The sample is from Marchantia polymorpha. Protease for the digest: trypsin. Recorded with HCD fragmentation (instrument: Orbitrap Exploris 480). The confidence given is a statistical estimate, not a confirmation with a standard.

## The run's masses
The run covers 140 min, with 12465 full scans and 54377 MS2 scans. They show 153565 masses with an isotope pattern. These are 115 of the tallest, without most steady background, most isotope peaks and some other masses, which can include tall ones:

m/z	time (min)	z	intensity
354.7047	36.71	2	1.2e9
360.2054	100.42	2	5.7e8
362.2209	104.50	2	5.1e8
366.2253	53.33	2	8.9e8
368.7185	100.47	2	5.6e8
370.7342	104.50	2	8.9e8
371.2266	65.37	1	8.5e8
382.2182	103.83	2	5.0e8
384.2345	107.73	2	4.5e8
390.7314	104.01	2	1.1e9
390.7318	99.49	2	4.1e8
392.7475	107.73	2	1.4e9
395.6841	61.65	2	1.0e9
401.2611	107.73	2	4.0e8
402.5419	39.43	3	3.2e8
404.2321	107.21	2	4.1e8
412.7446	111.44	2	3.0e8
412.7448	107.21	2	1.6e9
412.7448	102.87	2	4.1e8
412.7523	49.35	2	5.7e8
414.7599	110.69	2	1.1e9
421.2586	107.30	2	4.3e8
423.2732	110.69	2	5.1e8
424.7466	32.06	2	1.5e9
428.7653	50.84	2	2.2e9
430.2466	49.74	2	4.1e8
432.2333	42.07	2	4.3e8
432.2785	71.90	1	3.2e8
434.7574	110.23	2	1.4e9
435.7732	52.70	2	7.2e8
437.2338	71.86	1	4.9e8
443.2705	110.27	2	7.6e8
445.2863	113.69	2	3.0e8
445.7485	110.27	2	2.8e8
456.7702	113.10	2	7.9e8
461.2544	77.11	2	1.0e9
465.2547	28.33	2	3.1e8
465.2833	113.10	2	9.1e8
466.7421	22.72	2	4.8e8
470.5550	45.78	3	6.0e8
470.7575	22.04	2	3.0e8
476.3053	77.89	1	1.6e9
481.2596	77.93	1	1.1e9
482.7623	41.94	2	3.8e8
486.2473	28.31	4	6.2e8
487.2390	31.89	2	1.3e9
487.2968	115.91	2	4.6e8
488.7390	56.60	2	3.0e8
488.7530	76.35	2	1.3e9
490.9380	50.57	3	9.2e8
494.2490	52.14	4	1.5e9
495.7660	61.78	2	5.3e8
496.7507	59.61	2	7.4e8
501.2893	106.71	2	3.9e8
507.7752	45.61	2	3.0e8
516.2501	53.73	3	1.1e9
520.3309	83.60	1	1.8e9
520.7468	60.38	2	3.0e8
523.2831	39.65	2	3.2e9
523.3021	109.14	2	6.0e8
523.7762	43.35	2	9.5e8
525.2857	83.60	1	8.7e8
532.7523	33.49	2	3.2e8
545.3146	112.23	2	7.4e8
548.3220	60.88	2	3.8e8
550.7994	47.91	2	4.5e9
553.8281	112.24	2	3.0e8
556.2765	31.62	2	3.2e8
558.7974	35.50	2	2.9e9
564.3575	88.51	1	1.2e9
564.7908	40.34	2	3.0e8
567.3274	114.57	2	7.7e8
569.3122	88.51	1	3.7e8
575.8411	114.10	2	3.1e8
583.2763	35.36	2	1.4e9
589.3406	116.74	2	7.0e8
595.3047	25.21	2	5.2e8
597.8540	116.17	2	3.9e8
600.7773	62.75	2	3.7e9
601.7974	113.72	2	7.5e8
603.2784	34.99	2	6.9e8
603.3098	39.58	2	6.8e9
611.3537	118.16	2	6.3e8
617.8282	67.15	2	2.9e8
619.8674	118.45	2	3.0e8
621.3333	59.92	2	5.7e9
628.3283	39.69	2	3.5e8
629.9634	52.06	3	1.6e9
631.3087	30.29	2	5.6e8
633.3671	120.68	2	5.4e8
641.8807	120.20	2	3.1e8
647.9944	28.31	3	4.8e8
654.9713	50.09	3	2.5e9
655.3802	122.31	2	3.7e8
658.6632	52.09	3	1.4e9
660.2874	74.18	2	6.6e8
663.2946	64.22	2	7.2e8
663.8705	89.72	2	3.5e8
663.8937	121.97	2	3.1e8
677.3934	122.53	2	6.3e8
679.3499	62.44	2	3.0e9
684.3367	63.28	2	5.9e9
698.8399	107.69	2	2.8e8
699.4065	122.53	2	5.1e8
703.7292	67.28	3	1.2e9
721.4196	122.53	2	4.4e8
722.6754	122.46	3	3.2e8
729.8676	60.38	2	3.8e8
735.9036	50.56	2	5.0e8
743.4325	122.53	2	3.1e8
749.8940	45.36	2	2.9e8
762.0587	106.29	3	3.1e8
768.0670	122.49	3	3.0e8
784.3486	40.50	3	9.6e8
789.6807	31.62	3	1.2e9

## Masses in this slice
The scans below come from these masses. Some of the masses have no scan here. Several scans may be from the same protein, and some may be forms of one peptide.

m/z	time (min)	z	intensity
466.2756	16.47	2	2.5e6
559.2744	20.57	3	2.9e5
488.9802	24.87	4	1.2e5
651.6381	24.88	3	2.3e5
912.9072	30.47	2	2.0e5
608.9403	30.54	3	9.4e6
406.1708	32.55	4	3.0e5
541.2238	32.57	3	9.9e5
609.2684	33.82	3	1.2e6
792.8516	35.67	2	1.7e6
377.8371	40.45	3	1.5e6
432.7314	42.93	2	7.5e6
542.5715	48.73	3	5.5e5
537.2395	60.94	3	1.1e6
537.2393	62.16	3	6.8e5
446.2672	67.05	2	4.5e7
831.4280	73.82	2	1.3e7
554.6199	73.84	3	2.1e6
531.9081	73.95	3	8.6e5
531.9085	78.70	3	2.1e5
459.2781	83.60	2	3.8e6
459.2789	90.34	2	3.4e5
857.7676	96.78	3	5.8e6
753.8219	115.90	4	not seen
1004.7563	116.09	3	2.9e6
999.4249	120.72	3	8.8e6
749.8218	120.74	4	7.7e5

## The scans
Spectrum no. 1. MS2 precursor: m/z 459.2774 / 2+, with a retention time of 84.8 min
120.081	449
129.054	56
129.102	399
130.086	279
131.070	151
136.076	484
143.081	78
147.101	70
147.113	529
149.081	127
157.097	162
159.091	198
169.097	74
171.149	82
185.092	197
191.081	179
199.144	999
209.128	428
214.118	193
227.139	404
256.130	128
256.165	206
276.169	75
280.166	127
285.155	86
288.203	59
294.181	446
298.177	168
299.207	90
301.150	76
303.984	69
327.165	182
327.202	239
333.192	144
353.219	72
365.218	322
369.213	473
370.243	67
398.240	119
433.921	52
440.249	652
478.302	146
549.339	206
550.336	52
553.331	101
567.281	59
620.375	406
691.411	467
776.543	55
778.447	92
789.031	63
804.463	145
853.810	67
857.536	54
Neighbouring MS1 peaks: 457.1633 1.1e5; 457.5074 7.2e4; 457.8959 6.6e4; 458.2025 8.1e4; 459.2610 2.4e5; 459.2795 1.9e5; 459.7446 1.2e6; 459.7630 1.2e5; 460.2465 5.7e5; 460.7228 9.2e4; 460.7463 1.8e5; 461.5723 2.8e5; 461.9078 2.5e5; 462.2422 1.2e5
Leading candidate: [Delta:H(2)C(2)]-ISAAALAFK (90%)
From: dynamin GTPase (AXG93_1838s1110, A0A176WGT2)
Fragment matches: F immonium = 120.081; y1-H2O = 129.102; y1-NH3 = 130.086; int(AA) = 143.081; y1 = 147.113; a2 = 199.144; b2-H2O = 209.128; int(AAA) = 214.118; b2 = 227.139; int(AAL) = 256.165; y2-H2O = 276.169; b3-H2O = 280.166; y2 = 294.181; b3 = 298.177; int(SAAA) = 301.150; int(AAAL) = 327.202; y3 = 365.218; b4 = 369.213; b5 = 440.249; y4 = 478.302; y5 = 549.339; b6 = 553.331; y6 = 620.375; y7 = 691.411; y8 = 778.447

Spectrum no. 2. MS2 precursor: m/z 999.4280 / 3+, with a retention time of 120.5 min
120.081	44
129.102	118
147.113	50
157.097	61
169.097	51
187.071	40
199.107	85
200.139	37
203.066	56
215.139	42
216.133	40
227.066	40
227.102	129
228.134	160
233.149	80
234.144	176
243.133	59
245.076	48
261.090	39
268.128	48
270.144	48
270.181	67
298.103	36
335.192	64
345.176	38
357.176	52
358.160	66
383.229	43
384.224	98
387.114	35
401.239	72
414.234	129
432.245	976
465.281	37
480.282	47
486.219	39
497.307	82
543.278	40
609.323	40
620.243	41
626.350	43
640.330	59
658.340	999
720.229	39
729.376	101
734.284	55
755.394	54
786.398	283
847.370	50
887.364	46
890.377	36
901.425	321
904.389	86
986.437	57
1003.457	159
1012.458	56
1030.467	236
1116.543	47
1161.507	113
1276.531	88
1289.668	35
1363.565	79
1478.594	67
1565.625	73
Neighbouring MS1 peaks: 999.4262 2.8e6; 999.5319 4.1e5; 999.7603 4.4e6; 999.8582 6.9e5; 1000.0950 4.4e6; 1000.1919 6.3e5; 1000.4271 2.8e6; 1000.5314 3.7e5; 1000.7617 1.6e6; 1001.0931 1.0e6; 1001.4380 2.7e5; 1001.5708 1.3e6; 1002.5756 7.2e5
Leading candidate: GVINLEEC[Methylthio]VIEDASDSDMEDGAPEPTSK (99%)
From: dynamin GTPase (AXG93_1838s1110, A0A176WGT2)
Fragment matches: a2 = 129.102; y1 = 147.113; b2 = 157.097; int(AP) = 169.097; int(DA) = 187.071; int(PT) = 199.107; int(IN-CO) = 200.139; int(SD) = 203.066; int(LE-CO) = 215.139; y2-H2O = 216.133; int(ED-H2O) = 227.066; int(PE) = 227.102; int(IN) = 228.134; y2 = 234.144; int(LE) = 243.133; int(ED) = 245.076; int(ME) = 261.090; b3 = 270.181; y3 = 335.192; int(NLE) = 357.176; int(IED) = 358.160; b4 = 384.224; y4-H2O = 414.234; y4 = 432.245; b5-NH3 = 480.282; int(NLEE) = 486.219; b5 = 497.307; y5-H2O = 543.278; b6-NH3 = 609.323; b6 = 626.350; y6-H2O = 640.330; y6 = 658.340; y7 = 729.376; b7 = 755.394; y8 = 786.398; b8-NH3 = 887.364; y9 = 901.425; b8 = 904.389; b9-NH3 = 986.437; b9 = 1003.457; y10-H2O = 1012.458; y10 = 1030.467; b10 = 1116.543; y11 = 1161.507; y12 = 1276.531; y13 = 1363.565; y14 = 1478.594; y15 = 1565.625

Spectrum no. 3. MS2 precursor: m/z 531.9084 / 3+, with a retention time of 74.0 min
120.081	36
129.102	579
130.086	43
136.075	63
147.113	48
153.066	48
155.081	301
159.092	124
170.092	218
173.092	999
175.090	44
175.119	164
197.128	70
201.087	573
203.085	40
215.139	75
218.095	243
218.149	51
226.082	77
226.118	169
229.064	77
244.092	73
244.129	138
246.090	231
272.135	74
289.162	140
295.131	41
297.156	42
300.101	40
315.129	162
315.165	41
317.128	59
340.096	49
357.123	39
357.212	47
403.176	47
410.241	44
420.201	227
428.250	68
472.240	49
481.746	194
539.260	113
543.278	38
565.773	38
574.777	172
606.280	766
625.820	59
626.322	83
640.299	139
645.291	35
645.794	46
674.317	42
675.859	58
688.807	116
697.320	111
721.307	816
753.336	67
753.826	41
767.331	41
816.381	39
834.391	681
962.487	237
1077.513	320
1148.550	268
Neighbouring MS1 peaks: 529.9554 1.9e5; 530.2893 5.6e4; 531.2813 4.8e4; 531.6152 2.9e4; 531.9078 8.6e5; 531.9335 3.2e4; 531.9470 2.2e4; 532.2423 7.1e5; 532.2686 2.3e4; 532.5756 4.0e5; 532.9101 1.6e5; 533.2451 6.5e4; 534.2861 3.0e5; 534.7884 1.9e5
Leading candidate: AENMADKLDWMNR (99%)
From: dynamin GTPase (AXG93_1838s1110, A0A176WGT2)
Fragment matches: W immonium = 159.092; a2 = 173.092; int(MA-CO) = 175.090; y1 = 175.119; b2 = 201.087; int(MA) = 203.085; int(NM-CO) = 218.095; int(EN-H2O) = 226.082; int(EN) = 244.092; int(DK) = 244.129; int(NM) = 246.090; y2-NH3 = 272.135; y2 = 289.162; y4-NH3²⁺ = 295.131; b3 = 315.129; int(ADK) = 315.165; int(NMA) = 317.128; int(DKL) = 357.212; y3-NH3 = 403.176; y3 = 420.201; int(ADKL) = 428.250; int(DKLD) = 472.240; y7²⁺ = 481.746; y8²⁺ = 539.260; y9-H2O²⁺ = 565.773; y9²⁺ = 574.777; y4 = 606.280; y10²⁺ = 640.299; y11-NH3²⁺ = 688.807; y11²⁺ = 697.320; y5 = 721.307; y6-H2O = 816.381; y6 = 834.391; y7 = 962.487; y8 = 1077.513; y9 = 1148.550

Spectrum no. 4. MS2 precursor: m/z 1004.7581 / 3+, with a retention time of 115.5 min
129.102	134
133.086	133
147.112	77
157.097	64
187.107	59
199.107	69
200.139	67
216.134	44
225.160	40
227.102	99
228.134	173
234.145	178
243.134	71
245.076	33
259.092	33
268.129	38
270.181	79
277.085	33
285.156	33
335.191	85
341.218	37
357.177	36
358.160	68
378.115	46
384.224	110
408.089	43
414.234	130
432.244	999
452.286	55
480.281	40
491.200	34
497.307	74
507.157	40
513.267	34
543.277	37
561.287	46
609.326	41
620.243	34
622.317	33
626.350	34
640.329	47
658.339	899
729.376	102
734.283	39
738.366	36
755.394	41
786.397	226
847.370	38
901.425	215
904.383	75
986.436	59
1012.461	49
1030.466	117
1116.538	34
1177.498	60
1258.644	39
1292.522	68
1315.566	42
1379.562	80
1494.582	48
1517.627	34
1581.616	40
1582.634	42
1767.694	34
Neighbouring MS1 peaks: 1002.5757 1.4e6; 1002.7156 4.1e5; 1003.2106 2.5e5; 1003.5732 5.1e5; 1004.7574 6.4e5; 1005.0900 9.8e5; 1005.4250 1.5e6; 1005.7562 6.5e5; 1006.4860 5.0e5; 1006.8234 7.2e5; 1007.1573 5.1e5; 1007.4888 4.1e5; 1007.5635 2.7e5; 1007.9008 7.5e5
Relative to scan 2, this peptide measures about 15.99 Da heavier. The peaks in common include scan 2's y2, y3, y4, y6, y7, y8, y9 and y10. Shifted by that mass: scan 2's y11 to 1177.498, y12 to 1292.522, y13 to 1379.562, y14 to 1494.582, y15 to 1581.616.
Leading candidate: GVINLEEC[Methylthio]VIEDASDSDM[Oxidation]EDGAPEPTSK (99%)
From: dynamin GTPase (AXG93_1838s1110, A0A176WGT2)
Fragment matches: a2 = 129.102; y1 = 147.112; b2 = 157.097; int(PT) = 199.107; int(IN-CO) = 200.139; y2-H2O = 216.134; int(PE) = 227.102; int(IN) = 228.134; y2 = 234.145; int(LE) = 243.134; int(ED) = 245.076; int(EE) = 259.092; b3 = 270.181; int(M[Oxidation]E) = 277.085; y3 = 335.191; int(INL) = 341.218; int(NLE) = 357.177; int(IED) = 358.160; int(EC[Methylthio]V) = 378.115; b4 = 384.224; int(EEC[Methylthio]) = 408.089; y4-H2O = 414.234; y4 = 432.244; b5-NH3 = 480.281; int(EC[Methylthio]VI) = 491.200; b5 = 497.307; int(EEC[Methylthio]V) = 507.157; y5-H2O = 543.277; y5 = 561.287; b6-NH3 = 609.326; b6 = 626.350; y6-H2O = 640.329; y6 = 658.339; y7 = 729.376; b7-NH3 = 738.366; b7 = 755.394; y8 = 786.397; y9 = 901.425; b8 = 904.383; b9-NH3 = 986.436; y10-H2O = 1012.461; y10 = 1030.466; b10 = 1116.538; y11 = 1177.498; y12 = 1292.522; y13-CH4SO = 1315.566; y13 = 1379.562; y14 = 1494.582; y15-CH4SO = 1517.627; y15 = 1581.616; y17 = 1767.694

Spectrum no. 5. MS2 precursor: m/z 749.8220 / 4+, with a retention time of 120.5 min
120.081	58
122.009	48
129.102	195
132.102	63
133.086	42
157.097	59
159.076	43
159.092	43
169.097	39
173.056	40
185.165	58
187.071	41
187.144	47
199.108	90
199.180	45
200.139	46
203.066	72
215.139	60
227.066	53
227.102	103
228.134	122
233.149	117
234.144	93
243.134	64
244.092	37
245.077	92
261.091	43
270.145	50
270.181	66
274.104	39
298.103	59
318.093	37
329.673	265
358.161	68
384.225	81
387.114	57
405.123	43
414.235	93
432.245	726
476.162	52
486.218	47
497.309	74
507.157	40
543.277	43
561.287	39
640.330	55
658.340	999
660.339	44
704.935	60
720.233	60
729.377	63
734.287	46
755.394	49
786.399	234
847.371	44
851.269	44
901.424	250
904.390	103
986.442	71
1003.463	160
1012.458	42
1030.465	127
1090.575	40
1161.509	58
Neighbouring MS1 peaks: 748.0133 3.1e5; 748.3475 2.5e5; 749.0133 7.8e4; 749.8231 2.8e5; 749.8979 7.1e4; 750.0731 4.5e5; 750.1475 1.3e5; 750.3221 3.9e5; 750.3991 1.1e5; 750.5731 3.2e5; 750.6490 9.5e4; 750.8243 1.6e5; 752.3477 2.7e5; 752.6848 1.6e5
Same neutral mass as scan 2, in a different charge state and at about the same time. Recurring here: scan 2's y2, y4, y6, y7, y8, y9, y10 and y11.
Leading candidate: GVINLEEC[Methylthio]VIEDASDSDMEDGAPEPTSK (99%)
From: dynamin GTPase (AXG93_1838s1110, A0A176WGT2)
Fragment matches: a2 = 129.102; b2 = 157.097; int(AS) = 159.076; int(AP) = 169.097; int(DG) = 173.056; int(DA) = 187.071; int(PT) = 199.108; int(IN-CO) = 200.139; int(SD) = 203.066; int(LE-CO) = 215.139; int(ED-H2O) = 227.066; int(PE) = 227.102; int(IN) = 228.134; y2 = 234.144; int(LE) = 243.134; int(DGA) = 244.092; int(ED) = 245.077; int(ME) = 261.091; b3 = 270.181; int(DAS) = 274.104; int(DSD) = 318.093; y6²⁺ = 329.673; int(IED) = 358.161; b4 = 384.225; int(SDSD) = 405.123; y4-H2O = 414.235; y4 = 432.245; int(NLEE) = 486.218; b5 = 497.309; int(EEC[Methylthio]V) = 507.157; y5-H2O = 543.277; y5 = 561.287; y6-H2O = 640.330; y6 = 658.340; y7 = 729.377; b7 = 755.394; y8 = 786.399; y9 = 901.424; b8 = 904.390; b9 = 1003.463; y10-H2O = 1012.458; y10 = 1030.465; y11 = 1161.509

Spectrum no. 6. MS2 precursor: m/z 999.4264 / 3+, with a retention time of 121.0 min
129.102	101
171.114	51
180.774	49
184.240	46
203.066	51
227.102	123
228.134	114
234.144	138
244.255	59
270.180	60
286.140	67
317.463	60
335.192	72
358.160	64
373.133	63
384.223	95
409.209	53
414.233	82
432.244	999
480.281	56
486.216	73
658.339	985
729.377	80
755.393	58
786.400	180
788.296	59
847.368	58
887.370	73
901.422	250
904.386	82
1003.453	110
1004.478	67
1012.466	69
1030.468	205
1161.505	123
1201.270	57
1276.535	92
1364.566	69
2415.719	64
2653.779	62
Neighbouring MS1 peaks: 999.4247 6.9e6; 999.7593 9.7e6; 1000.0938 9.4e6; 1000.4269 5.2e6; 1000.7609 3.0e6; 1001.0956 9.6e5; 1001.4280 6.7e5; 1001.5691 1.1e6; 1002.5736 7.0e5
Same neutral mass as scan 5, at another charge and at about the same time. The peaks in common include that scan's y2, y4, y6, y7, y8, y9, y10 and y11.
Leading candidate: GVINLEEC[Methylthio]VIEDASDSDMEDGAPEPTSK (99%)
From: dynamin GTPase (AXG93_1838s1110, A0A176WGT2)
Fragment matches: a2 = 129.102; int(SD) = 203.066; int(PE) = 227.102; int(IN) = 228.134; y2 = 234.144; b3 = 270.180; int(PTS) = 286.140; y3 = 335.192; int(IED) = 358.160; int(EDGA) = 373.133; b4 = 384.223; y4-H2O = 414.233; y4 = 432.244; b5-NH3 = 480.281; int(NLEE) = 486.216; y6 = 658.339; y7 = 729.377; b7 = 755.393; y8 = 786.400; b8-NH3 = 887.370; y9 = 901.422; b8 = 904.386; b9 = 1003.453; y10 = 1030.468; y11 = 1161.505; y12 = 1276.535

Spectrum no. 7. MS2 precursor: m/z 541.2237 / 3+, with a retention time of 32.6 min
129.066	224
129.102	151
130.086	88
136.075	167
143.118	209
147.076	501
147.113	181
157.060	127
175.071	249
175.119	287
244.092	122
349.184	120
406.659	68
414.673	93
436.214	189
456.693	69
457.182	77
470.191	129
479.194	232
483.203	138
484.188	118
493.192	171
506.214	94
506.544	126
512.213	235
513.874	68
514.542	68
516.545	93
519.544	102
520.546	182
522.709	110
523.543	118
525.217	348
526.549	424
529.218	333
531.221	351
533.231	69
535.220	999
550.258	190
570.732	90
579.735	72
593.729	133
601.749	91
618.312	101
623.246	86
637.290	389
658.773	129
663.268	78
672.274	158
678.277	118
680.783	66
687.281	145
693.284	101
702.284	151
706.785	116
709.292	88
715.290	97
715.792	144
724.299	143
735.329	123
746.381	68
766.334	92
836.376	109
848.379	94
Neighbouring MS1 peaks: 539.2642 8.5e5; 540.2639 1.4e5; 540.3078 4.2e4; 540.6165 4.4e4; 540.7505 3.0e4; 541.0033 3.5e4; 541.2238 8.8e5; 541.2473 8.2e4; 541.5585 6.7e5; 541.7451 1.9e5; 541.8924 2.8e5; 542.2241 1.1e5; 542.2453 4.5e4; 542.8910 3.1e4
Leading candidate: SSSSAPSLTESNSSSR, carrying a calcium ion in place of two protons (+37.947 Da) at an undetermined site (90%)
From: dynamin GTPase (AXG93_1838s1110, A0A176WGT2)
Fragment matches: a2 = 147.076; b2-H2O = 157.060; b2 = 175.071; y1 = 175.119; b3-H2O = 244.092; y3 = 349.184; y4 = 436.214; y14³⁺ = 483.203; y15³⁺ = 512.213; y5-NH3 = 533.231; parent-H2O³⁺ = 535.220; y5 = 550.258; y11²⁺ = 601.749; y6 = 637.290; y13-NH3²⁺ = 672.274; y13²⁺ = 680.783; y14-H2O²⁺ = 715.290; y14-NH3²⁺ = 715.792; y14²⁺ = 724.299

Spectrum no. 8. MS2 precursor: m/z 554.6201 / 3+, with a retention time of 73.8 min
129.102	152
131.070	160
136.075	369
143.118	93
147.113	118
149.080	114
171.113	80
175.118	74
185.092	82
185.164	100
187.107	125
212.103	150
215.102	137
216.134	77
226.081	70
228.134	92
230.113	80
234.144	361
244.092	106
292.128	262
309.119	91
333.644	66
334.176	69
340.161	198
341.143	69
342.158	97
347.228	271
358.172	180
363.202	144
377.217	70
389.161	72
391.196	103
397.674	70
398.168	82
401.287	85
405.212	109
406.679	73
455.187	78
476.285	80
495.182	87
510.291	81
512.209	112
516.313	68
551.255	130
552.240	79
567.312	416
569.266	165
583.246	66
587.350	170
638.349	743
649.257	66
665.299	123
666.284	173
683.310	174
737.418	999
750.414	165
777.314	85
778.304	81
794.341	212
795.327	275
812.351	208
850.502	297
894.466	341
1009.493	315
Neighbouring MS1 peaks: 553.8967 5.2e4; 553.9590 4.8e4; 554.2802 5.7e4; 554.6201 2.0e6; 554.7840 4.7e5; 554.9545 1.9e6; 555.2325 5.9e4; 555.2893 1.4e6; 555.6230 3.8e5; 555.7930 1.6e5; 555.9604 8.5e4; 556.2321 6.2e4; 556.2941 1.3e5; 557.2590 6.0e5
Leading candidate: QTAGPNNEIVAGYLSK (99%)
From: dynamin GTPase (AXG93_1838s1110, A0A176WGT2)
Fragment matches: y1-H2O = 129.102; Y immonium = 136.075; int(VA-CO) = 143.118; y1 = 147.113; int(VA) = 171.113; b2-H2O = 212.103; y2-H2O = 216.134; int(NE-H2O) = 226.081; int(VAG) = 228.134; b2 = 230.113; y2 = 234.144; int(NE) = 244.092; int(AGY) = 292.128; int(GYL) = 334.176; b4-H2O = 340.161; b4-NH3 = 341.143; y3 = 347.228; b4 = 358.172; int(VAGY) = 391.196; int(AGYL) = 405.212; int(PNNE) = 455.187; y4 = 510.291; b6-H2O = 551.255; b6-NH3 = 552.240; y5 = 567.312; b6 = 569.266; y6 = 638.349; b7-H2O = 665.299; b7-NH3 = 666.284; b7 = 683.310; y7 = 737.418; b8-H2O = 794.341; b8-NH3 = 795.327; b8 = 812.351; y8 = 850.502

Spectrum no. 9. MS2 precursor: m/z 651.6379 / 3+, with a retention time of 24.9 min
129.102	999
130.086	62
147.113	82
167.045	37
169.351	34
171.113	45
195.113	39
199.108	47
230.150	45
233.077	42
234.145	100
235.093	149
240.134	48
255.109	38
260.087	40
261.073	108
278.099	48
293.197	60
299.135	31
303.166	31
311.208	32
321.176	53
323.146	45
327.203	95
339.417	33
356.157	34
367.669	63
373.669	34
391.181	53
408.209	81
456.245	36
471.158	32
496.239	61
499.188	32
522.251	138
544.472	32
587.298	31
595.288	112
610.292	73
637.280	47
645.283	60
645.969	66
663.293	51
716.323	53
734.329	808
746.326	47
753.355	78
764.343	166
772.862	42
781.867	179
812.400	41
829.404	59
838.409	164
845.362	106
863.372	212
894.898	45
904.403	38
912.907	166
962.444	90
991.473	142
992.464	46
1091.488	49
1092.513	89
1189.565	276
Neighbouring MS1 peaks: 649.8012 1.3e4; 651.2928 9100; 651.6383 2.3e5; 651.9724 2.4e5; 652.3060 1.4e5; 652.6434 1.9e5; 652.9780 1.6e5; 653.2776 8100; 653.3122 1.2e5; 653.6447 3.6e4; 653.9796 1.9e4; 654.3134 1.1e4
Leading candidate: KC[Methylthio]IGGGTTPTKEPDNSSSK (99%)
From: dynamin GTPase (AXG93_1838s1110, A0A176WGT2)
Fragment matches: y1-H2O = 129.102; y1-NH3 = 130.086; y1 = 147.113; int(IG) = 171.113; int(TP) = 199.108; int(TK) = 230.150; y2 = 234.145; b2-H2O = 260.087; b2-NH3 = 261.073; b2 = 278.099; y3-H2O = 303.166; y3 = 321.176; b7-H2O²⁺ = 323.146; int(PTK) = 327.203; y7²⁺ = 367.669; b8-H2O²⁺ = 373.669; b3 = 391.181; y4 = 408.209; int(PTKE) = 456.245; y9²⁺ = 496.239; y5 = 522.251; y11²⁺ = 595.288; b12²⁺ = 610.292; y6 = 637.280; b7-H2O = 645.283; parent-NH3³⁺ = 645.969; b7 = 663.293; y7 = 734.329; b8-H2O = 746.326; y15²⁺ = 753.355; b8 = 764.343; y16-H2O²⁺ = 772.862; y16²⁺ = 781.867; y17-H2O²⁺ = 829.404; y17²⁺ = 838.409; y8-H2O = 845.362; y8 = 863.372; b18-H2O²⁺ = 894.898; y18²⁺ = 912.907; b10 = 962.444; y9 = 991.473; y10 = 1092.513; y11 = 1189.565

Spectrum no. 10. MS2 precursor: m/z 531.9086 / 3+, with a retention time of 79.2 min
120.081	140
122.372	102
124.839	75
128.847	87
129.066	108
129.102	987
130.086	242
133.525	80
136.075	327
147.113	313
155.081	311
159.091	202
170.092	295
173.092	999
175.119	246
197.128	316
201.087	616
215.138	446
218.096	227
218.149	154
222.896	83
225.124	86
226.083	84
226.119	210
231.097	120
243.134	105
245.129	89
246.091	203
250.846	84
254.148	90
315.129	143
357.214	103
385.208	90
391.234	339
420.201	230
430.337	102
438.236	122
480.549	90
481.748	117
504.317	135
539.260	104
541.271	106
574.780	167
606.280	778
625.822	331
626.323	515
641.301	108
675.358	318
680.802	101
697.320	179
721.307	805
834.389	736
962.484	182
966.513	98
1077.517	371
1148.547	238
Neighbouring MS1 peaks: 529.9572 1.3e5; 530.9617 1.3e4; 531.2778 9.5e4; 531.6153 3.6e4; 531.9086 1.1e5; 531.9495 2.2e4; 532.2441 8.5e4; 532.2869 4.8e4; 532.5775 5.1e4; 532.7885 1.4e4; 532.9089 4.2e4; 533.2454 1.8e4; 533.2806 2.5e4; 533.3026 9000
The same precursor as scan 3, but 5 min later. Shared peaks include scan 3's y6, y7, y7²⁺, y8, y8²⁺, y9, y9²⁺ and y11²⁺.
Leading candidate: AENMADKLDWMNR (99%)
From: dynamin GTPase (AXG93_1838s1110, A0A176WGT2)
Fragment matches: W immonium = 159.091; a2 = 173.092; y1 = 175.119; b2 = 201.087; int(NM-CO) = 218.096; int(NM) = 246.091; b3 = 315.129; int(DKL) = 357.214; y3 = 420.201; y7²⁺ = 481.748; y8²⁺ = 539.260; y9²⁺ = 574.780; y4 = 606.280; y11²⁺ = 697.320; y5 = 721.307; y6 = 834.389; y7 = 962.484; y8 = 1077.517; y9 = 1148.547

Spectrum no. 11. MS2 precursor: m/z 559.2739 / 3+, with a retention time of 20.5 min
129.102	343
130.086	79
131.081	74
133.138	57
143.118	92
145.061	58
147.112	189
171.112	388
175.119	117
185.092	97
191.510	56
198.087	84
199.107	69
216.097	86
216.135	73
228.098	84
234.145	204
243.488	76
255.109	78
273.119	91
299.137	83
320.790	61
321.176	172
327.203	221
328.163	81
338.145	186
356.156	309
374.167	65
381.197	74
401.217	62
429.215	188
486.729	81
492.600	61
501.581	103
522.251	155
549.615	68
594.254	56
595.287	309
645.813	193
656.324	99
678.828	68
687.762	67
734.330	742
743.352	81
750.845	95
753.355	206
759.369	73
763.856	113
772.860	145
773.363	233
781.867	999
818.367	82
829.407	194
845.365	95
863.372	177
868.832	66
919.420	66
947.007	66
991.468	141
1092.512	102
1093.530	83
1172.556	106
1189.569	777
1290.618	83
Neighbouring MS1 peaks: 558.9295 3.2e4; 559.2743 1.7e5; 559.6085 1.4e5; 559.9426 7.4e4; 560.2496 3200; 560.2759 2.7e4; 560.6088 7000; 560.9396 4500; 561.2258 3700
Relative to scan 9, the neutral mass is about 277.09 Da lighter. Shared peaks include that scan's y7, y8, y9, y10, y11, y11²⁺, y15²⁺ and y16²⁺.
Leading candidate: IGGGTTPTKEPDNSSSK (99%)
From: dynamin GTPase (AXG93_1838s1110, A0A176WGT2)
Fragment matches: y1-H2O = 129.102; y1-NH3 = 130.086; a2 = 143.118; y1 = 147.112; b2 = 171.112; int(GGT-H2O) = 198.087; int(TP) = 199.107; int(GGT) = 216.097; y2-H2O = 216.135; y2 = 234.145; int(GGGT) = 273.119; y3 = 321.176; int(PTK) = 327.203; y5 = 522.251; y11²⁺ = 595.287; y12²⁺ = 645.813; y7 = 734.330; y15²⁺ = 753.355; y16-H2O²⁺ = 772.860; y16-H2O²⁺ M+1 = 773.363; y16²⁺ = 781.867; y8-H2O = 845.365; y8 = 863.372; y9 = 991.468; y10 = 1092.512; y11 = 1189.569; y12 = 1290.618

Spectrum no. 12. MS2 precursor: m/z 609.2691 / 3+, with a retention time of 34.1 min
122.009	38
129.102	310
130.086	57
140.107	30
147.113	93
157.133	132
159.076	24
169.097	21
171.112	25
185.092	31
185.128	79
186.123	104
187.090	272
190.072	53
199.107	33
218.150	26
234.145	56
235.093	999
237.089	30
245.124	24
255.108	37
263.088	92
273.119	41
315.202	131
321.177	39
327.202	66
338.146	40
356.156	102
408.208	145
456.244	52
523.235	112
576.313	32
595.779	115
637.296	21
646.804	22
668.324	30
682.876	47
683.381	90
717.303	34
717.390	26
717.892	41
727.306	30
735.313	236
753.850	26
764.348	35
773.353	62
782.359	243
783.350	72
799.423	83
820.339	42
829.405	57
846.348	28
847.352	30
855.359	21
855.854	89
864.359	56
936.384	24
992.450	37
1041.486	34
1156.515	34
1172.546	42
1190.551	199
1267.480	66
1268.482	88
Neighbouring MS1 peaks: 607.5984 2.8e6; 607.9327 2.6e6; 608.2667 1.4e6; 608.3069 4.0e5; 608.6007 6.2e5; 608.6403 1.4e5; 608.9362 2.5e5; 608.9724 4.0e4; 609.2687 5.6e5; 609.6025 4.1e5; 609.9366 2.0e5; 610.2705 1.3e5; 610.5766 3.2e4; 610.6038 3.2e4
Compared with scan 9, this peptide measures about 127.11 Da lighter. Shared peaks include scan 9's y1, y2, y3 and y4. Shifted by that mass: scan 9's y9 to 864.359 (y8 here).
Leading candidate: C[Methylthio]IGGGTTPTKEPDN[Deamidated]SSSK (99%)
From: dynamin GTPase (AXG93_1838s1110, A0A176WGT2)
Fragment matches: a1 = 122.009; y1-H2O = 129.102; y1-NH3 = 130.086; y1 = 147.113; int(GT) = 159.076; int(IG) = 171.112; int(TP) = 199.107; y2 = 234.145; a2 = 235.093; b2 = 263.088; int(GGGT) = 273.119; y3 = 321.177; int(PTK) = 327.202; y4 = 408.208; int(PTKE) = 456.244; y5 = 523.235; y11²⁺ = 595.779; y12-H2O²⁺ = 637.296; int(PTKEPD) = 668.324; y7-H2O = 717.303; y7 = 735.313; y15²⁺ = 753.850; y16-H2O²⁺ = 773.353; y16²⁺ = 782.359; y8-H2O = 846.348; y8-H2O M+1 = 847.352; y8 = 864.359; y9 = 992.450; y11-H2O = 1172.546; y11 = 1190.551

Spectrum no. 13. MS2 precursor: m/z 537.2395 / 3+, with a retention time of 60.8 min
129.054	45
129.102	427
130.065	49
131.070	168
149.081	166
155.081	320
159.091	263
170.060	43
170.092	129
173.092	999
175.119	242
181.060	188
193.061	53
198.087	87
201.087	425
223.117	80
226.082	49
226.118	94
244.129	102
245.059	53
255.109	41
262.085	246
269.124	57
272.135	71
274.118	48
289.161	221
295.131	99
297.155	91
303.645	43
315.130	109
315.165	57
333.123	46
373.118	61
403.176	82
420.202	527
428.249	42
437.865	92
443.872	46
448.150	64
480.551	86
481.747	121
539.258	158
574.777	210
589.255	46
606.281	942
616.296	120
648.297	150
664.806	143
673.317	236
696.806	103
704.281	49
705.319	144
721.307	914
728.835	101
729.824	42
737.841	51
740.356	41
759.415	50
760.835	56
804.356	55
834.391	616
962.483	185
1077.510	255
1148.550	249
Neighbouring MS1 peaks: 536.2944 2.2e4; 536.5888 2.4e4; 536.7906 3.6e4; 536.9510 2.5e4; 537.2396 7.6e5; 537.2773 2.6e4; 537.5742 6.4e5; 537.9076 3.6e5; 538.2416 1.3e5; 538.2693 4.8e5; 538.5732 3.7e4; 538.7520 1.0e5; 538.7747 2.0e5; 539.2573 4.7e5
Against scan 10, the neutral mass is about 15.99 Da heavier. Recurring here: that scan's y5, y6, y7, y7²⁺, y8, y8²⁺, y9 and y9²⁺. Moved by the same mass, divided by the ion's charge: scan 10's y11²⁺ to 705.319.
Leading candidate: AENM[Oxidation]ADKLDWMNR (99%)
From: dynamin GTPase (AXG93_1838s1110, A0A176WGT2)
Fragment matches: W immonium = 159.091; a2 = 173.092; y1 = 175.119; b2 = 201.087; int(DK) = 244.129; int(NM[Oxidation]) = 262.085; y2-NH3 = 272.135; y2 = 289.161; y4-NH3²⁺ = 295.131; y4²⁺ = 303.645; b3 = 315.130; int(ADK) = 315.165; int(NM[Oxidation]A) = 333.123; y3-NH3 = 403.176; y3 = 420.202; int(ADKL) = 428.249; int(NM[Oxidation]AD) = 448.150; y7²⁺ = 481.747; y8²⁺ = 539.258; y9²⁺ = 574.777; y4-NH3 = 589.255; y4 = 606.281; y10-CH4SO²⁺ = 616.296; y10²⁺ = 648.297; y11-CH4SO²⁺ = 673.317; y11-NH3²⁺ = 696.806; y5-NH3 = 704.281; y11²⁺ = 705.319; y5 = 721.307; y12-H2O²⁺ = 760.835; y6 = 834.391; y7 = 962.483; y8 = 1077.510; y9 = 1148.550

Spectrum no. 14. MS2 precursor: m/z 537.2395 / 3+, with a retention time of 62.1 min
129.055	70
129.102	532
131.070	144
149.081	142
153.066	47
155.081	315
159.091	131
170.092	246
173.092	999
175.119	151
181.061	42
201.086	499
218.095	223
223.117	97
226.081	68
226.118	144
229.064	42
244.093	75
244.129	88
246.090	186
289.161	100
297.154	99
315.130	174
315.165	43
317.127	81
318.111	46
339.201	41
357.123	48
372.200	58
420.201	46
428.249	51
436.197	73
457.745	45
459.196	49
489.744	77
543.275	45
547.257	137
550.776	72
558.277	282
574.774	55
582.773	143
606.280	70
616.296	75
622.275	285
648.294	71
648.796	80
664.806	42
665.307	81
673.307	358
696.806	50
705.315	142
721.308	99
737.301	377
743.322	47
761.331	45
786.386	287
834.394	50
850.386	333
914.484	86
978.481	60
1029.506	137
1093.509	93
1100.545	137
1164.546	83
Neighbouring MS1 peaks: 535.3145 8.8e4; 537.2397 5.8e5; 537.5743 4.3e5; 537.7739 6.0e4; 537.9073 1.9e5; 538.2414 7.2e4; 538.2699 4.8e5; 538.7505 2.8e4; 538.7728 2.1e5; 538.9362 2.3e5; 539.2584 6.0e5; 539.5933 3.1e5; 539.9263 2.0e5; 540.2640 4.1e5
Same precursor as scan 13. A modification may sit on another residue here, which would move the fragments between the two sites. Recurring here: that scan's b2, b3, y1, y2, y10²⁺ and y11²⁺.
Leading candidate: AENMADKLDWM[Oxidation]NR (99%)
From: dynamin GTPase (AXG93_1838s1110, A0A176WGT2)
Fragment matches: W immonium = 159.091; a2 = 173.092; y1 = 175.119; b2 = 201.086; int(NM-CO) = 218.095; int(EN-H2O) = 226.081; int(EN) = 244.093; int(DK) = 244.129; int(NM) = 246.090; y2 = 289.161; b3 = 315.130; int(ADK) = 315.165; int(NMA) = 317.127; int(MAD) = 318.111; y3-CH4SO = 372.200; int(ADKL) = 428.249; y3 = 436.197; y7-CH4SO²⁺ = 457.745; y7²⁺ = 489.744; y8²⁺ = 547.257; y9-CH4SO²⁺ = 550.776; y4-CH4SO = 558.277; y9²⁺ = 582.773; y10-CH4SO²⁺ = 616.296; y4 = 622.275; y10²⁺ = 648.294; y10²⁺ M+1 = 648.796; y5-CH4SO = 673.307; y11-NH3²⁺ = 696.806; y11²⁺ = 705.315; y5 = 737.301; y12-NH3²⁺ = 761.331; y6-CH4SO = 786.386; y6 = 850.386; y7-CH4SO = 914.484; y7 = 978.481; y8-CH4SO = 1029.506; y8 = 1093.509; y9-CH4SO = 1100.545; y9 = 1164.546

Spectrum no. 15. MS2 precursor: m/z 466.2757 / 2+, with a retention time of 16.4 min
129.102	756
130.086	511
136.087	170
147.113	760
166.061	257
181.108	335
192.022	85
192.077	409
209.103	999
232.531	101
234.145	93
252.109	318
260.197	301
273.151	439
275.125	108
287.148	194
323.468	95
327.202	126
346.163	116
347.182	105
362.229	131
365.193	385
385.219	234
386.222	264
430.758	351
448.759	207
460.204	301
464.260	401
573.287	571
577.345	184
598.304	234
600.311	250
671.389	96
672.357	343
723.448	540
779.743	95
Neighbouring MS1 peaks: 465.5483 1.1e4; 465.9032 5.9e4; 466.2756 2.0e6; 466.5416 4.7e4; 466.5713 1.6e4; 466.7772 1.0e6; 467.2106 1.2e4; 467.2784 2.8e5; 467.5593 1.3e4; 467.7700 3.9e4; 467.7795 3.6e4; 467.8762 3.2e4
Leading candidate: AHHNIVLK (99%)
From: dynamin GTPase (AXG93_1838s1110, A0A176WGT2)
Fragment matches: y1-H2O = 129.102; y1-NH3 = 130.086; y1 = 147.113; a2 = 181.108; b2 = 209.103; int(HN) = 252.109; y2 = 260.197; int(HH) = 275.125; b5²⁺ = 287.148; int(NIV) = 327.202; b3 = 346.163; y6²⁺ = 362.229; int(HNI) = 365.193; y7²⁺ = 430.758; b4 = 460.204; int(HNIV) = 464.260; b5 = 573.287; b6 = 672.357; y6 = 723.448

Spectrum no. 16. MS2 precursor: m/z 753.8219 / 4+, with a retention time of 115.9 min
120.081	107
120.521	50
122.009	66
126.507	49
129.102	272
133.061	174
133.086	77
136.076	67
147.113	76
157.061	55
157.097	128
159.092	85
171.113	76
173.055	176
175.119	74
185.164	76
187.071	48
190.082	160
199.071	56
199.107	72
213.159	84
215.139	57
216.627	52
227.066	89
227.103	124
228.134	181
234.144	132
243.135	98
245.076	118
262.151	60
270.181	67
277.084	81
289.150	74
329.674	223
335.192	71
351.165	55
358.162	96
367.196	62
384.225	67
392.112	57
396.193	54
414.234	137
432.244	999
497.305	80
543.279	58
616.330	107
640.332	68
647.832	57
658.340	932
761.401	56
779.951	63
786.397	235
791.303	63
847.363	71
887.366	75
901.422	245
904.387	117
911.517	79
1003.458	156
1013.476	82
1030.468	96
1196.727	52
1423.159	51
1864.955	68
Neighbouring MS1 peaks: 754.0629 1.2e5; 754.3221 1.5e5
Same neutral mass as scan 4, at another charge and at about the same time. Recurring here: scan 4's y1, y2, y3, y4, y6, y8, y9 and y10.
Leading candidate: GVINLEEC[Methylthio]VIEDASDSDM[Oxidation]EDGAPEPTSK (99%)
From: dynamin GTPase (AXG93_1838s1110, A0A176WGT2)
Fragment matches: a2 = 129.102; y1 = 147.113; b2 = 157.097; y3-H2O²⁺ = 159.092; int(PT-CO) = 171.113; int(DG) = 173.055; int(VI-CO) = 185.164; int(DA) = 187.071; int(PT) = 199.107; int(VI) = 213.159; int(LE-CO) = 215.139; y4²⁺ = 216.627; int(ED-H2O) = 227.066; int(PE) = 227.103; int(IN) = 228.134; y2 = 234.144; int(LE) = 243.135; int(ED) = 245.076; b3 = 270.181; int(M[Oxidation]E) = 277.084; y6²⁺ = 329.674; y3 = 335.192; int(IED) = 358.162; b4-NH3 = 367.196; b4 = 384.225; int(DM[Oxidation]E) = 392.112; y4-H2O = 414.234; y4 = 432.244; b5 = 497.305; y5-H2O = 543.279; y6-H2O = 640.332; y6 = 658.340; y8 = 786.397; b8-NH3 = 887.366; y9 = 901.422; b8 = 904.387; b9 = 1003.458; y10 = 1030.468

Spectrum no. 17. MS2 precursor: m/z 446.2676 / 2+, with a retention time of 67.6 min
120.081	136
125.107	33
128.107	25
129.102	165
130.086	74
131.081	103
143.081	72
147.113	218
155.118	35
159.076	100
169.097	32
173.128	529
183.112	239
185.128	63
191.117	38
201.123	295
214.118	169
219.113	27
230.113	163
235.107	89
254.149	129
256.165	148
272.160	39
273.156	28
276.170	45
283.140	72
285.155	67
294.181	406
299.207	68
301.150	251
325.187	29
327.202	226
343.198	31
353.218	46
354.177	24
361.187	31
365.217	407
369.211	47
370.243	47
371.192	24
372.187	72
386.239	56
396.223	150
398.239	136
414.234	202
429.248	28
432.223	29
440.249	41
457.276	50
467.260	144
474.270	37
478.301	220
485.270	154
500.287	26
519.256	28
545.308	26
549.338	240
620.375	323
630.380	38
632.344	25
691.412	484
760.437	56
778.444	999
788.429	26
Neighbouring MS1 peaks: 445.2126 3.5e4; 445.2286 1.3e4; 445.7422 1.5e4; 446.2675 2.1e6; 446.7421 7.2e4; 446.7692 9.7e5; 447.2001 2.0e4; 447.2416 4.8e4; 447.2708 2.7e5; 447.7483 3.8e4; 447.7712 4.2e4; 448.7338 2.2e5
Against scan 1, the neutral mass is about 26.02 Da lighter. Recurring here: that scan's y1, y2, y3, y4, y5, y6, y7 and y8. Moved by the same mass: scan 1's b2 to 201.123, b3 to 272.160, b4 to 343.198, b5 to 414.234.
Leading candidate: ISAAALAFK (99%)
From: dynamin GTPase (AXG93_1838s1110, A0A176WGT2)
Fragment matches: F immonium = 120.081; y1-H2O = 129.102; y1-NH3 = 130.086; int(SA-CO) = 131.081; int(AA) = 143.081; y1 = 147.113; int(SA) = 159.076; a2 = 173.128; b2-H2O = 183.112; int(AL) = 185.128; int(AF-CO) = 191.117; b2 = 201.123; int(AAA) = 214.118; int(AF) = 219.113; int(SAA) = 230.113; b3-H2O = 254.149; int(AAL) = 256.165; b3 = 272.160; y2-H2O = 276.170; y2 = 294.181; int(SAAA) = 301.150; b4-H2O = 325.187; int(AAAL) = 327.202; b4 = 343.198; y3 = 365.217; a5 = 386.239; b5-H2O = 396.223; b5 = 414.234; y4 = 478.301; y5 = 549.338; y6 = 620.375; y7 = 691.412; y8-H2O = 760.437; y8 = 778.444

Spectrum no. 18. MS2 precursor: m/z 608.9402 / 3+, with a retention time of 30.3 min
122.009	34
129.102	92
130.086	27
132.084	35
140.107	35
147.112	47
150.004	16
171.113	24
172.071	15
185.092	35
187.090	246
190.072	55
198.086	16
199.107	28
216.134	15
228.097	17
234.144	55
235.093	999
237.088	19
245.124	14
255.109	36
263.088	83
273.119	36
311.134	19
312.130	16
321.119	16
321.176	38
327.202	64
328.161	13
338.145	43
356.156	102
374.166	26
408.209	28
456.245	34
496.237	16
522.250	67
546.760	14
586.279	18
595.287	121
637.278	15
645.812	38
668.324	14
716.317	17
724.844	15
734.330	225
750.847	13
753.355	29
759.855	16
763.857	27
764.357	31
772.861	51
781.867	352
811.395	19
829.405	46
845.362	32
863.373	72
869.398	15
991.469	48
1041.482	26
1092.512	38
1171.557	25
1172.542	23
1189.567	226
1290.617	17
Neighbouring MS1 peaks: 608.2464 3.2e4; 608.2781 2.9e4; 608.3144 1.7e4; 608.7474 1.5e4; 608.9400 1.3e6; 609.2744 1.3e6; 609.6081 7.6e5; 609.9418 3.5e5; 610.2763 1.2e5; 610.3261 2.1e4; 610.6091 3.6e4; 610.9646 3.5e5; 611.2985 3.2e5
Relative to scan 12, the neutral mass is about 0.99 Da lighter. Shared peaks include that scan's b2, y1, y2, y3 and y4. Moved by the same mass: that scan's y5 to 522.250, y7 to 734.330, y8 to 863.373, y9 to 991.469, y11 to 1189.567.
Leading candidate: C[Methylthio]IGGGTTPTKEPDNSSSK (99%)
From: dynamin GTPase (AXG93_1838s1110, A0A176WGT2)
Fragment matches: a1 = 122.009; y1-H2O = 129.102; y1-NH3 = 130.086; y1 = 147.112; int(IG) = 171.113; int(GGG) = 172.071; int(TP) = 199.107; y2-H2O = 216.134; y2 = 234.144; a2 = 235.093; b2 = 263.088; int(GGGT) = 273.119; y3 = 321.176; int(PTK) = 327.202; y4 = 408.209; int(PTKE) = 456.245; y9²⁺ = 496.237; y5 = 522.250; y10²⁺ = 546.760; y11-H2O²⁺ = 586.279; y11²⁺ = 595.287; y6 = 637.278; y12²⁺ = 645.812; int(PTKEPD) = 668.324; y7-H2O = 716.317; y14²⁺ = 724.844; y7 = 734.330; y15²⁺ = 753.355; y16-H2O²⁺ = 772.861; y16²⁺ = 781.867; y17-H2O²⁺ = 829.405; y8-H2O = 845.362; y8 = 863.373; y9 = 991.469; y10 = 1092.512; y11-H2O = 1171.557; y11-NH3 = 1172.542; y11 = 1189.567; y12 = 1290.617

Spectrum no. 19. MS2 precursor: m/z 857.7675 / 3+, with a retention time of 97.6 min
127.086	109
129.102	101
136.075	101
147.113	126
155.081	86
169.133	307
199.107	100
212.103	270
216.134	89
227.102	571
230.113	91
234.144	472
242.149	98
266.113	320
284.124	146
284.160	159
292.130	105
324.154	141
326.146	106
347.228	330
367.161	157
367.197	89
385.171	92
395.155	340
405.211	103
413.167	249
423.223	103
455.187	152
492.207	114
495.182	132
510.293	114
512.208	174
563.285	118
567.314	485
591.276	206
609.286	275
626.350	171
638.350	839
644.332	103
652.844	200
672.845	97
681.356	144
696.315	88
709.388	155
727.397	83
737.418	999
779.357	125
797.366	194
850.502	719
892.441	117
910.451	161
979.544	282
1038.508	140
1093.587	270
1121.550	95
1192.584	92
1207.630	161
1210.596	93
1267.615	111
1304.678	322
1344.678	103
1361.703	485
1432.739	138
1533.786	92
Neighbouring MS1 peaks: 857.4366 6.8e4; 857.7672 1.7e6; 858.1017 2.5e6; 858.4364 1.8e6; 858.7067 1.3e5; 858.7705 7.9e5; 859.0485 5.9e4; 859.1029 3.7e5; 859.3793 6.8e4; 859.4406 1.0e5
Compared with scan 8, this peptide measures about 909.44 Da heavier. Shared peaks include that scan's y1, y2, y3, y4, y5, y6, y7 and y8. Shifted by that mass: scan 8's b4 to 1267.615 (b13 here).
Leading candidate: EGPEPVSTLQTAGPNNEIVAGYLSK (99%)
From: dynamin GTPase (AXG93_1838s1110, A0A176WGT2)
Fragment matches: int(GP-CO) = 127.086; y1-H2O = 129.102; Y immonium = 136.075; y1 = 147.113; int(GP) = 155.081; int(PE-CO) = 199.107; int(PN) = 212.103; y2-H2O = 216.134; int(PE) = 227.102; int(QT) = 230.113; y2 = 234.144; int(LQ) = 242.149; b3-H2O = 266.113; b3 = 284.124; y5²⁺ = 284.160; int(AGY) = 292.130; int(PEP) = 324.154; int(PNN) = 326.146; y3 = 347.228; a4 = 385.171; b4-H2O = 395.155; int(AGYL) = 405.211; b4 = 413.167; int(PEPV) = 423.223; int(PNNE) = 455.187; b5-H2O = 492.207; y4 = 510.293; y5 = 567.314; b6-H2O = 591.276; b6 = 609.286; int(PVSTLQ) = 626.350; y6 = 638.350; y12-NH3²⁺ = 644.332; y12²⁺ = 652.844; y13-NH3²⁺ = 672.845; y13²⁺ = 681.356; b7 = 696.315; y7 = 737.418; b8-H2O = 779.357; b8 = 797.366; y8 = 850.502; b9-H2O = 892.441; b9 = 910.451; y9 = 979.544; b10 = 1038.508; y10 = 1093.587; b11-H2O = 1121.550; b12-H2O = 1192.584; y11 = 1207.630; b12 = 1210.596; b13 = 1267.615; y12 = 1304.678; y13-NH3 = 1344.678; y13 = 1361.703; y14 = 1432.739; y15 = 1533.786

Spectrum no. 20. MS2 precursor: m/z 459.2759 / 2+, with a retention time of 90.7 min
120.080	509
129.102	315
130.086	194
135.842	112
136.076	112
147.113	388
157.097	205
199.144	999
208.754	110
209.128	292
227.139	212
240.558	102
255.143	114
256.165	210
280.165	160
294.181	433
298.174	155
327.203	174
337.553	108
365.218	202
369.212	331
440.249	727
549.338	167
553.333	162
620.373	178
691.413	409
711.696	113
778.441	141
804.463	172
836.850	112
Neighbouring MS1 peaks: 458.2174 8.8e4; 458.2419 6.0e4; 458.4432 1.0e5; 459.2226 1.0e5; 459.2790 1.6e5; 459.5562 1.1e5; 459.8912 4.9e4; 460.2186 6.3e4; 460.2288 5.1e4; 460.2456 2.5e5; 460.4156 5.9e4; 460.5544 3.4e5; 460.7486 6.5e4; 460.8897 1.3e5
The same precursor as scan 1, but 6 min later. Recurring here: that scan's b6, y1, y2, y3, y5, y6, y7 and y8.
Leading candidate: [Delta:H(2)C(2)]-ISAAALAFK (90%)
From: dynamin GTPase (AXG93_1838s1110, A0A176WGT2)
Fragment matches: F immonium = 120.080; y1-H2O = 129.102; y1-NH3 = 130.086; y1 = 147.113; a2 = 199.144; b2-H2O = 209.128; b2 = 227.139; int(AAL) = 256.165; b3-H2O = 280.165; y2 = 294.181; b3 = 298.174; int(AAAL) = 327.203; y3 = 365.218; b4 = 369.212; b5 = 440.249; y5 = 549.338; b6 = 553.333; y6 = 620.373; y7 = 691.413; y8 = 778.441

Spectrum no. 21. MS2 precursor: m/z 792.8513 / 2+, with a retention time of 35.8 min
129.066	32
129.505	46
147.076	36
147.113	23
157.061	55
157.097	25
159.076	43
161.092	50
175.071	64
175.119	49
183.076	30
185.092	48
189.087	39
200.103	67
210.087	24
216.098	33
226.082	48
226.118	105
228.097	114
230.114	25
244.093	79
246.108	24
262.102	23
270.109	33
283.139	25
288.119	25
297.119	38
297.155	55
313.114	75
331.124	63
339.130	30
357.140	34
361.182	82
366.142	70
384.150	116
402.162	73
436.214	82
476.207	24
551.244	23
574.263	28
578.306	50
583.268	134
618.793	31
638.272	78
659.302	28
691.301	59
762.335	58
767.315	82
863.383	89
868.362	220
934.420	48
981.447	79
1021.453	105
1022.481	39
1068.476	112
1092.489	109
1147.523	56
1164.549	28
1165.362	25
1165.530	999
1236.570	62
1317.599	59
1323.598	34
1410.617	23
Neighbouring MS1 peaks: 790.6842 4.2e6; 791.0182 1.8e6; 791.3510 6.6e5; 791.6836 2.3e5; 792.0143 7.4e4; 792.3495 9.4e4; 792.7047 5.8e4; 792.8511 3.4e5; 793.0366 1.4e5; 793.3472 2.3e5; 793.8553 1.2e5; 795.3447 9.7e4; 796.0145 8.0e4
Compared with scan 7, this peptide measures about 36.96 Da lighter. Recurring here: scan 7's b2, y1 and y4. Moved by the same mass, divided by the ion's charge: scan 7's y11²⁺ to 583.268.
Leading candidate: SSSSAPSLTESN[Deamidated]SSSR (98%)
From: dynamin GTPase (AXG93_1838s1110, A0A176WGT2)
Fragment matches: a2 = 147.076; b2-H2O = 157.061; int(PS-CO) = 157.097; int(SA) = 159.076; b2 = 175.071; y1 = 175.119; int(PS) = 185.092; int(SSA-H2O) = 228.097; b3-H2O = 244.093; int(SSA) = 246.108; b3 = 262.102; b4-H2O = 331.124; b5-H2O = 402.162; y4 = 436.214; y5 = 551.244; y11-H2O²⁺ = 574.263; y11²⁺ = 583.268; y12²⁺ = 618.793; y6 = 638.272; y7 = 767.315; y8 = 868.362; y9 = 981.447; y10 = 1068.476; y11-H2O = 1147.523; y11 = 1165.530; y12 = 1236.570; y13 = 1323.598

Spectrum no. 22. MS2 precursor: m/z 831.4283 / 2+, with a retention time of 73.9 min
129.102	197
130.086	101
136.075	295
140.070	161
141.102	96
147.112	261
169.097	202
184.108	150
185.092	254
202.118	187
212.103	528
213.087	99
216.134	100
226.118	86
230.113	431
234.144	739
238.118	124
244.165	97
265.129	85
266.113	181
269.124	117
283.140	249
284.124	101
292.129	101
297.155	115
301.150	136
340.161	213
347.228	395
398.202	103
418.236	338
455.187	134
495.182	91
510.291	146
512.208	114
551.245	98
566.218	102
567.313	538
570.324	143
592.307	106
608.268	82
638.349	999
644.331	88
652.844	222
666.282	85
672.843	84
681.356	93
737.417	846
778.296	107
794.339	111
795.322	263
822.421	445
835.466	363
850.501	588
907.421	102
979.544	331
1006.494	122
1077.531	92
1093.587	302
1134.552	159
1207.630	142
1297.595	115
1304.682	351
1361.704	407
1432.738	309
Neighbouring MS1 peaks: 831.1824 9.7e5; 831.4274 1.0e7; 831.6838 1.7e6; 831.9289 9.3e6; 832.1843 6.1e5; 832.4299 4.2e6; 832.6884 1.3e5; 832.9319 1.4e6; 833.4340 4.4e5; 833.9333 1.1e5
Same neutral mass as scan 8, in a different charge state and at about the same time. The peaks in common include that scan's y1, y2, y3, y4, y5, y6, y7 and y8.
Leading candidate: QTAGPNNEIVAGYLSK (99%)
From: dynamin GTPase (AXG93_1838s1110, A0A176WGT2)
Fragment matches: y1-H2O = 129.102; y1-NH3 = 130.086; Y immonium = 136.075; y1 = 147.112; a2 = 202.118; b2-H2O = 212.103; b2-NH3 = 213.087; y2-H2O = 216.134; int(AGP) = 226.118; b2 = 230.113; y2 = 234.144; int(GPN) = 269.124; b3-H2O = 283.140; b3-NH3 = 284.124; int(AGY) = 292.129; b3 = 301.150; b4-H2O = 340.161; y3 = 347.228; int(PNNE) = 455.187; y4 = 510.291; y5 = 567.313; y6 = 638.349; y12-NH3²⁺ = 644.331; y12²⁺ = 652.844; b7-NH3 = 666.282; y13-NH3²⁺ = 672.843; y13²⁺ = 681.356; y7 = 737.417; b8-H2O = 794.339; b8-NH3 = 795.322; parent-H2O²⁺ = 822.421; y8 = 850.501; b9-H2O = 907.421; y9 = 979.544; b10-H2O = 1006.494; b11-H2O = 1077.531; y10 = 1093.587; b12-H2O = 1134.552; y11 = 1207.630; y12 = 1304.682; y13 = 1361.704; y14 = 1432.738

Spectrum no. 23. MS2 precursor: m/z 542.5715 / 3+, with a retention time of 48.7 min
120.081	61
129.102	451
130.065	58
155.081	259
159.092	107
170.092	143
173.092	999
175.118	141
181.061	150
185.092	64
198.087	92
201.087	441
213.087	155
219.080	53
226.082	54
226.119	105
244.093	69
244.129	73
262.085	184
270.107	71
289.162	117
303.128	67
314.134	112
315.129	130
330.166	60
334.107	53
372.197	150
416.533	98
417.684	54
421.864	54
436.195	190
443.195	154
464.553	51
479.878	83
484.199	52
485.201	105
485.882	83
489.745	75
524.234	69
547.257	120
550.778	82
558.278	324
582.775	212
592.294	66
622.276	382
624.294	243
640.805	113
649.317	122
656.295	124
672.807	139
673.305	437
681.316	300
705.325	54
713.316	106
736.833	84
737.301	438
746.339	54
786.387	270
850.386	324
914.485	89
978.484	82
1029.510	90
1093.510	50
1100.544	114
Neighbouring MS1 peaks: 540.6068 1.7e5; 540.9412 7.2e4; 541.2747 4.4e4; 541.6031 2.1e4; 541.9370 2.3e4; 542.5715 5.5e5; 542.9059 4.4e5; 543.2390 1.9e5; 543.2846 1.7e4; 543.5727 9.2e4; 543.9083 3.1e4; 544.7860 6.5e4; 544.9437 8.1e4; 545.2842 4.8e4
Compared with scan 13, this peptide measures about 16.00 Da heavier. Shared peaks include that scan's b2, b3, y1 and y2. Moved by the same mass: that scan's y3 to 436.195, y4 to 622.276, y5 to 737.301, y6 to 850.386, y7 to 978.484.
Leading candidate: AENM[Oxidation]ADKLDWM[Oxidation]NR (99%)
From: dynamin GTPase (AXG93_1838s1110, A0A176WGT2)
Fragment matches: W immonium = 159.092; a2 = 173.092; y1 = 175.118; b2 = 201.087; int(M[Oxidation]A) = 219.080; int(EN-H2O) = 226.082; int(EN) = 244.093; int(DK) = 244.129; int(NM[Oxidation]) = 262.085; y2 = 289.162; y4-NH3²⁺ = 303.128; b3 = 315.129; int(M[Oxidation]AD) = 334.107; y3-CH4SO = 372.197; y3 = 436.195; y7²⁺ = 489.745; y8²⁺ = 547.257; y9-CH4SO²⁺ = 550.778; y4-CH4SO = 558.278; y9²⁺ = 582.775; y4 = 622.276; y10-CH4SO²⁺ = 624.294; y10²⁺ = 656.295; y5-CH4SO = 673.305; y11-CH4SO²⁺ = 681.316; y11²⁺ = 713.316; y5 = 737.301; y6-CH4SO = 786.387; y6 = 850.386; y7-CH4SO = 914.485; y7 = 978.484; y8-CH4SO = 1029.510; y8 = 1093.510; y9-CH4SO = 1100.544

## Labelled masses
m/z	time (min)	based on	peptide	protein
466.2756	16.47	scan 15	AHHNIVLK	dynamin GTPase (A0A176WGT2)
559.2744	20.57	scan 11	IGGGTTPTKEPDNSSSK	dynamin GTPase (A0A176WGT2)
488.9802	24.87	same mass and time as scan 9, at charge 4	KC[Methylthio]IGGGTTPTKEPDNSSSK	dynamin GTPase (A0A176WGT2)
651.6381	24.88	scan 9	KC[Methylthio]IGGGTTPTKEPDNSSSK	dynamin GTPase (A0A176WGT2)
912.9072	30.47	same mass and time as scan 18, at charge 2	C[Methylthio]IGGGTTPTKEPDNSSSK	dynamin GTPase (A0A176WGT2)
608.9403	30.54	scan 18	C[Methylthio]IGGGTTPTKEPDNSSSK	dynamin GTPase (A0A176WGT2)
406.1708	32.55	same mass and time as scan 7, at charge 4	SSSSAPSLTESNSSSR + a calcium ion in place of two protons (+37.947 Da) (site open)	dynamin GTPase (A0A176WGT2)
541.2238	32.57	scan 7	SSSSAPSLTESNSSSR with a calcium ion in place of two protons (+37.947 Da) (unlocalised)	dynamin GTPase (A0A176WGT2)
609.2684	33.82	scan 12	C[Methylthio]IGGGTTPTKEPDN[Deamidated]SSSK	dynamin GTPase (A0A176WGT2)
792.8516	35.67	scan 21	SSSSAPSLTESN[Deamidated]SSSR	dynamin GTPase (A0A176WGT2)
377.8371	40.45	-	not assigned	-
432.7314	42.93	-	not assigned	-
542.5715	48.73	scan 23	AENM[Oxidation]ADKLDWM[Oxidation]NR	dynamin GTPase (A0A176WGT2)
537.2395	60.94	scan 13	AENM[Oxidation]ADKLDWMNR	dynamin GTPase (A0A176WGT2)
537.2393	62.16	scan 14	AENMADKLDWM[Oxidation]NR	dynamin GTPase (A0A176WGT2)
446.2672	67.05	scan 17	ISAAALAFK	dynamin GTPase (A0A176WGT2)
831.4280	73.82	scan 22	QTAGPNNEIVAGYLSK	dynamin GTPase (A0A176WGT2)
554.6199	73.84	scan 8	QTAGPNNEIVAGYLSK	dynamin GTPase (A0A176WGT2)
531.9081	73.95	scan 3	AENMADKLDWMNR	dynamin GTPase (A0A176WGT2)
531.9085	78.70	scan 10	AENMADKLDWMNR	dynamin GTPase (A0A176WGT2)
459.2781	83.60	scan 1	[Delta:H(2)C(2)]-ISAAALAFK	dynamin GTPase (A0A176WGT2)
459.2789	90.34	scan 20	[Delta:H(2)C(2)]-ISAAALAFK	dynamin GTPase (A0A176WGT2)
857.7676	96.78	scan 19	EGPEPVSTLQTAGPNNEIVAGYLSK	dynamin GTPase (A0A176WGT2)
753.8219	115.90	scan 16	GVINLEEC[Methylthio]VIEDASDSDM[Oxidation]EDGAPEPTSK	dynamin GTPase (A0A176WGT2)
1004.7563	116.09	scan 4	GVINLEEC[Methylthio]VIEDASDSDM[Oxidation]EDGAPEPTSK	dynamin GTPase (A0A176WGT2)
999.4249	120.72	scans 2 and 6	GVINLEEC[Methylthio]VIEDASDSDMEDGAPEPTSK	dynamin GTPase (A0A176WGT2)
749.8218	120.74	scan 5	GVINLEEC[Methylthio]VIEDASDSDMEDGAPEPTSK	dynamin GTPase (A0A176WGT2)

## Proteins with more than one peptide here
- Scans 1, 2, 3, 4, 5, 6, 7, 8, 9, 10, 11, 12, 13, 14, 15, 16, 17, 18, 19, 20, 21, 22 and 23: 10 peptides of dynamin GTPase (AXG93_1838s1110, A0A176WGT2). These scans cover residues 560-584, 619-646, 662-670, 683-703, 706-724 and 731-746 of its 955 residues.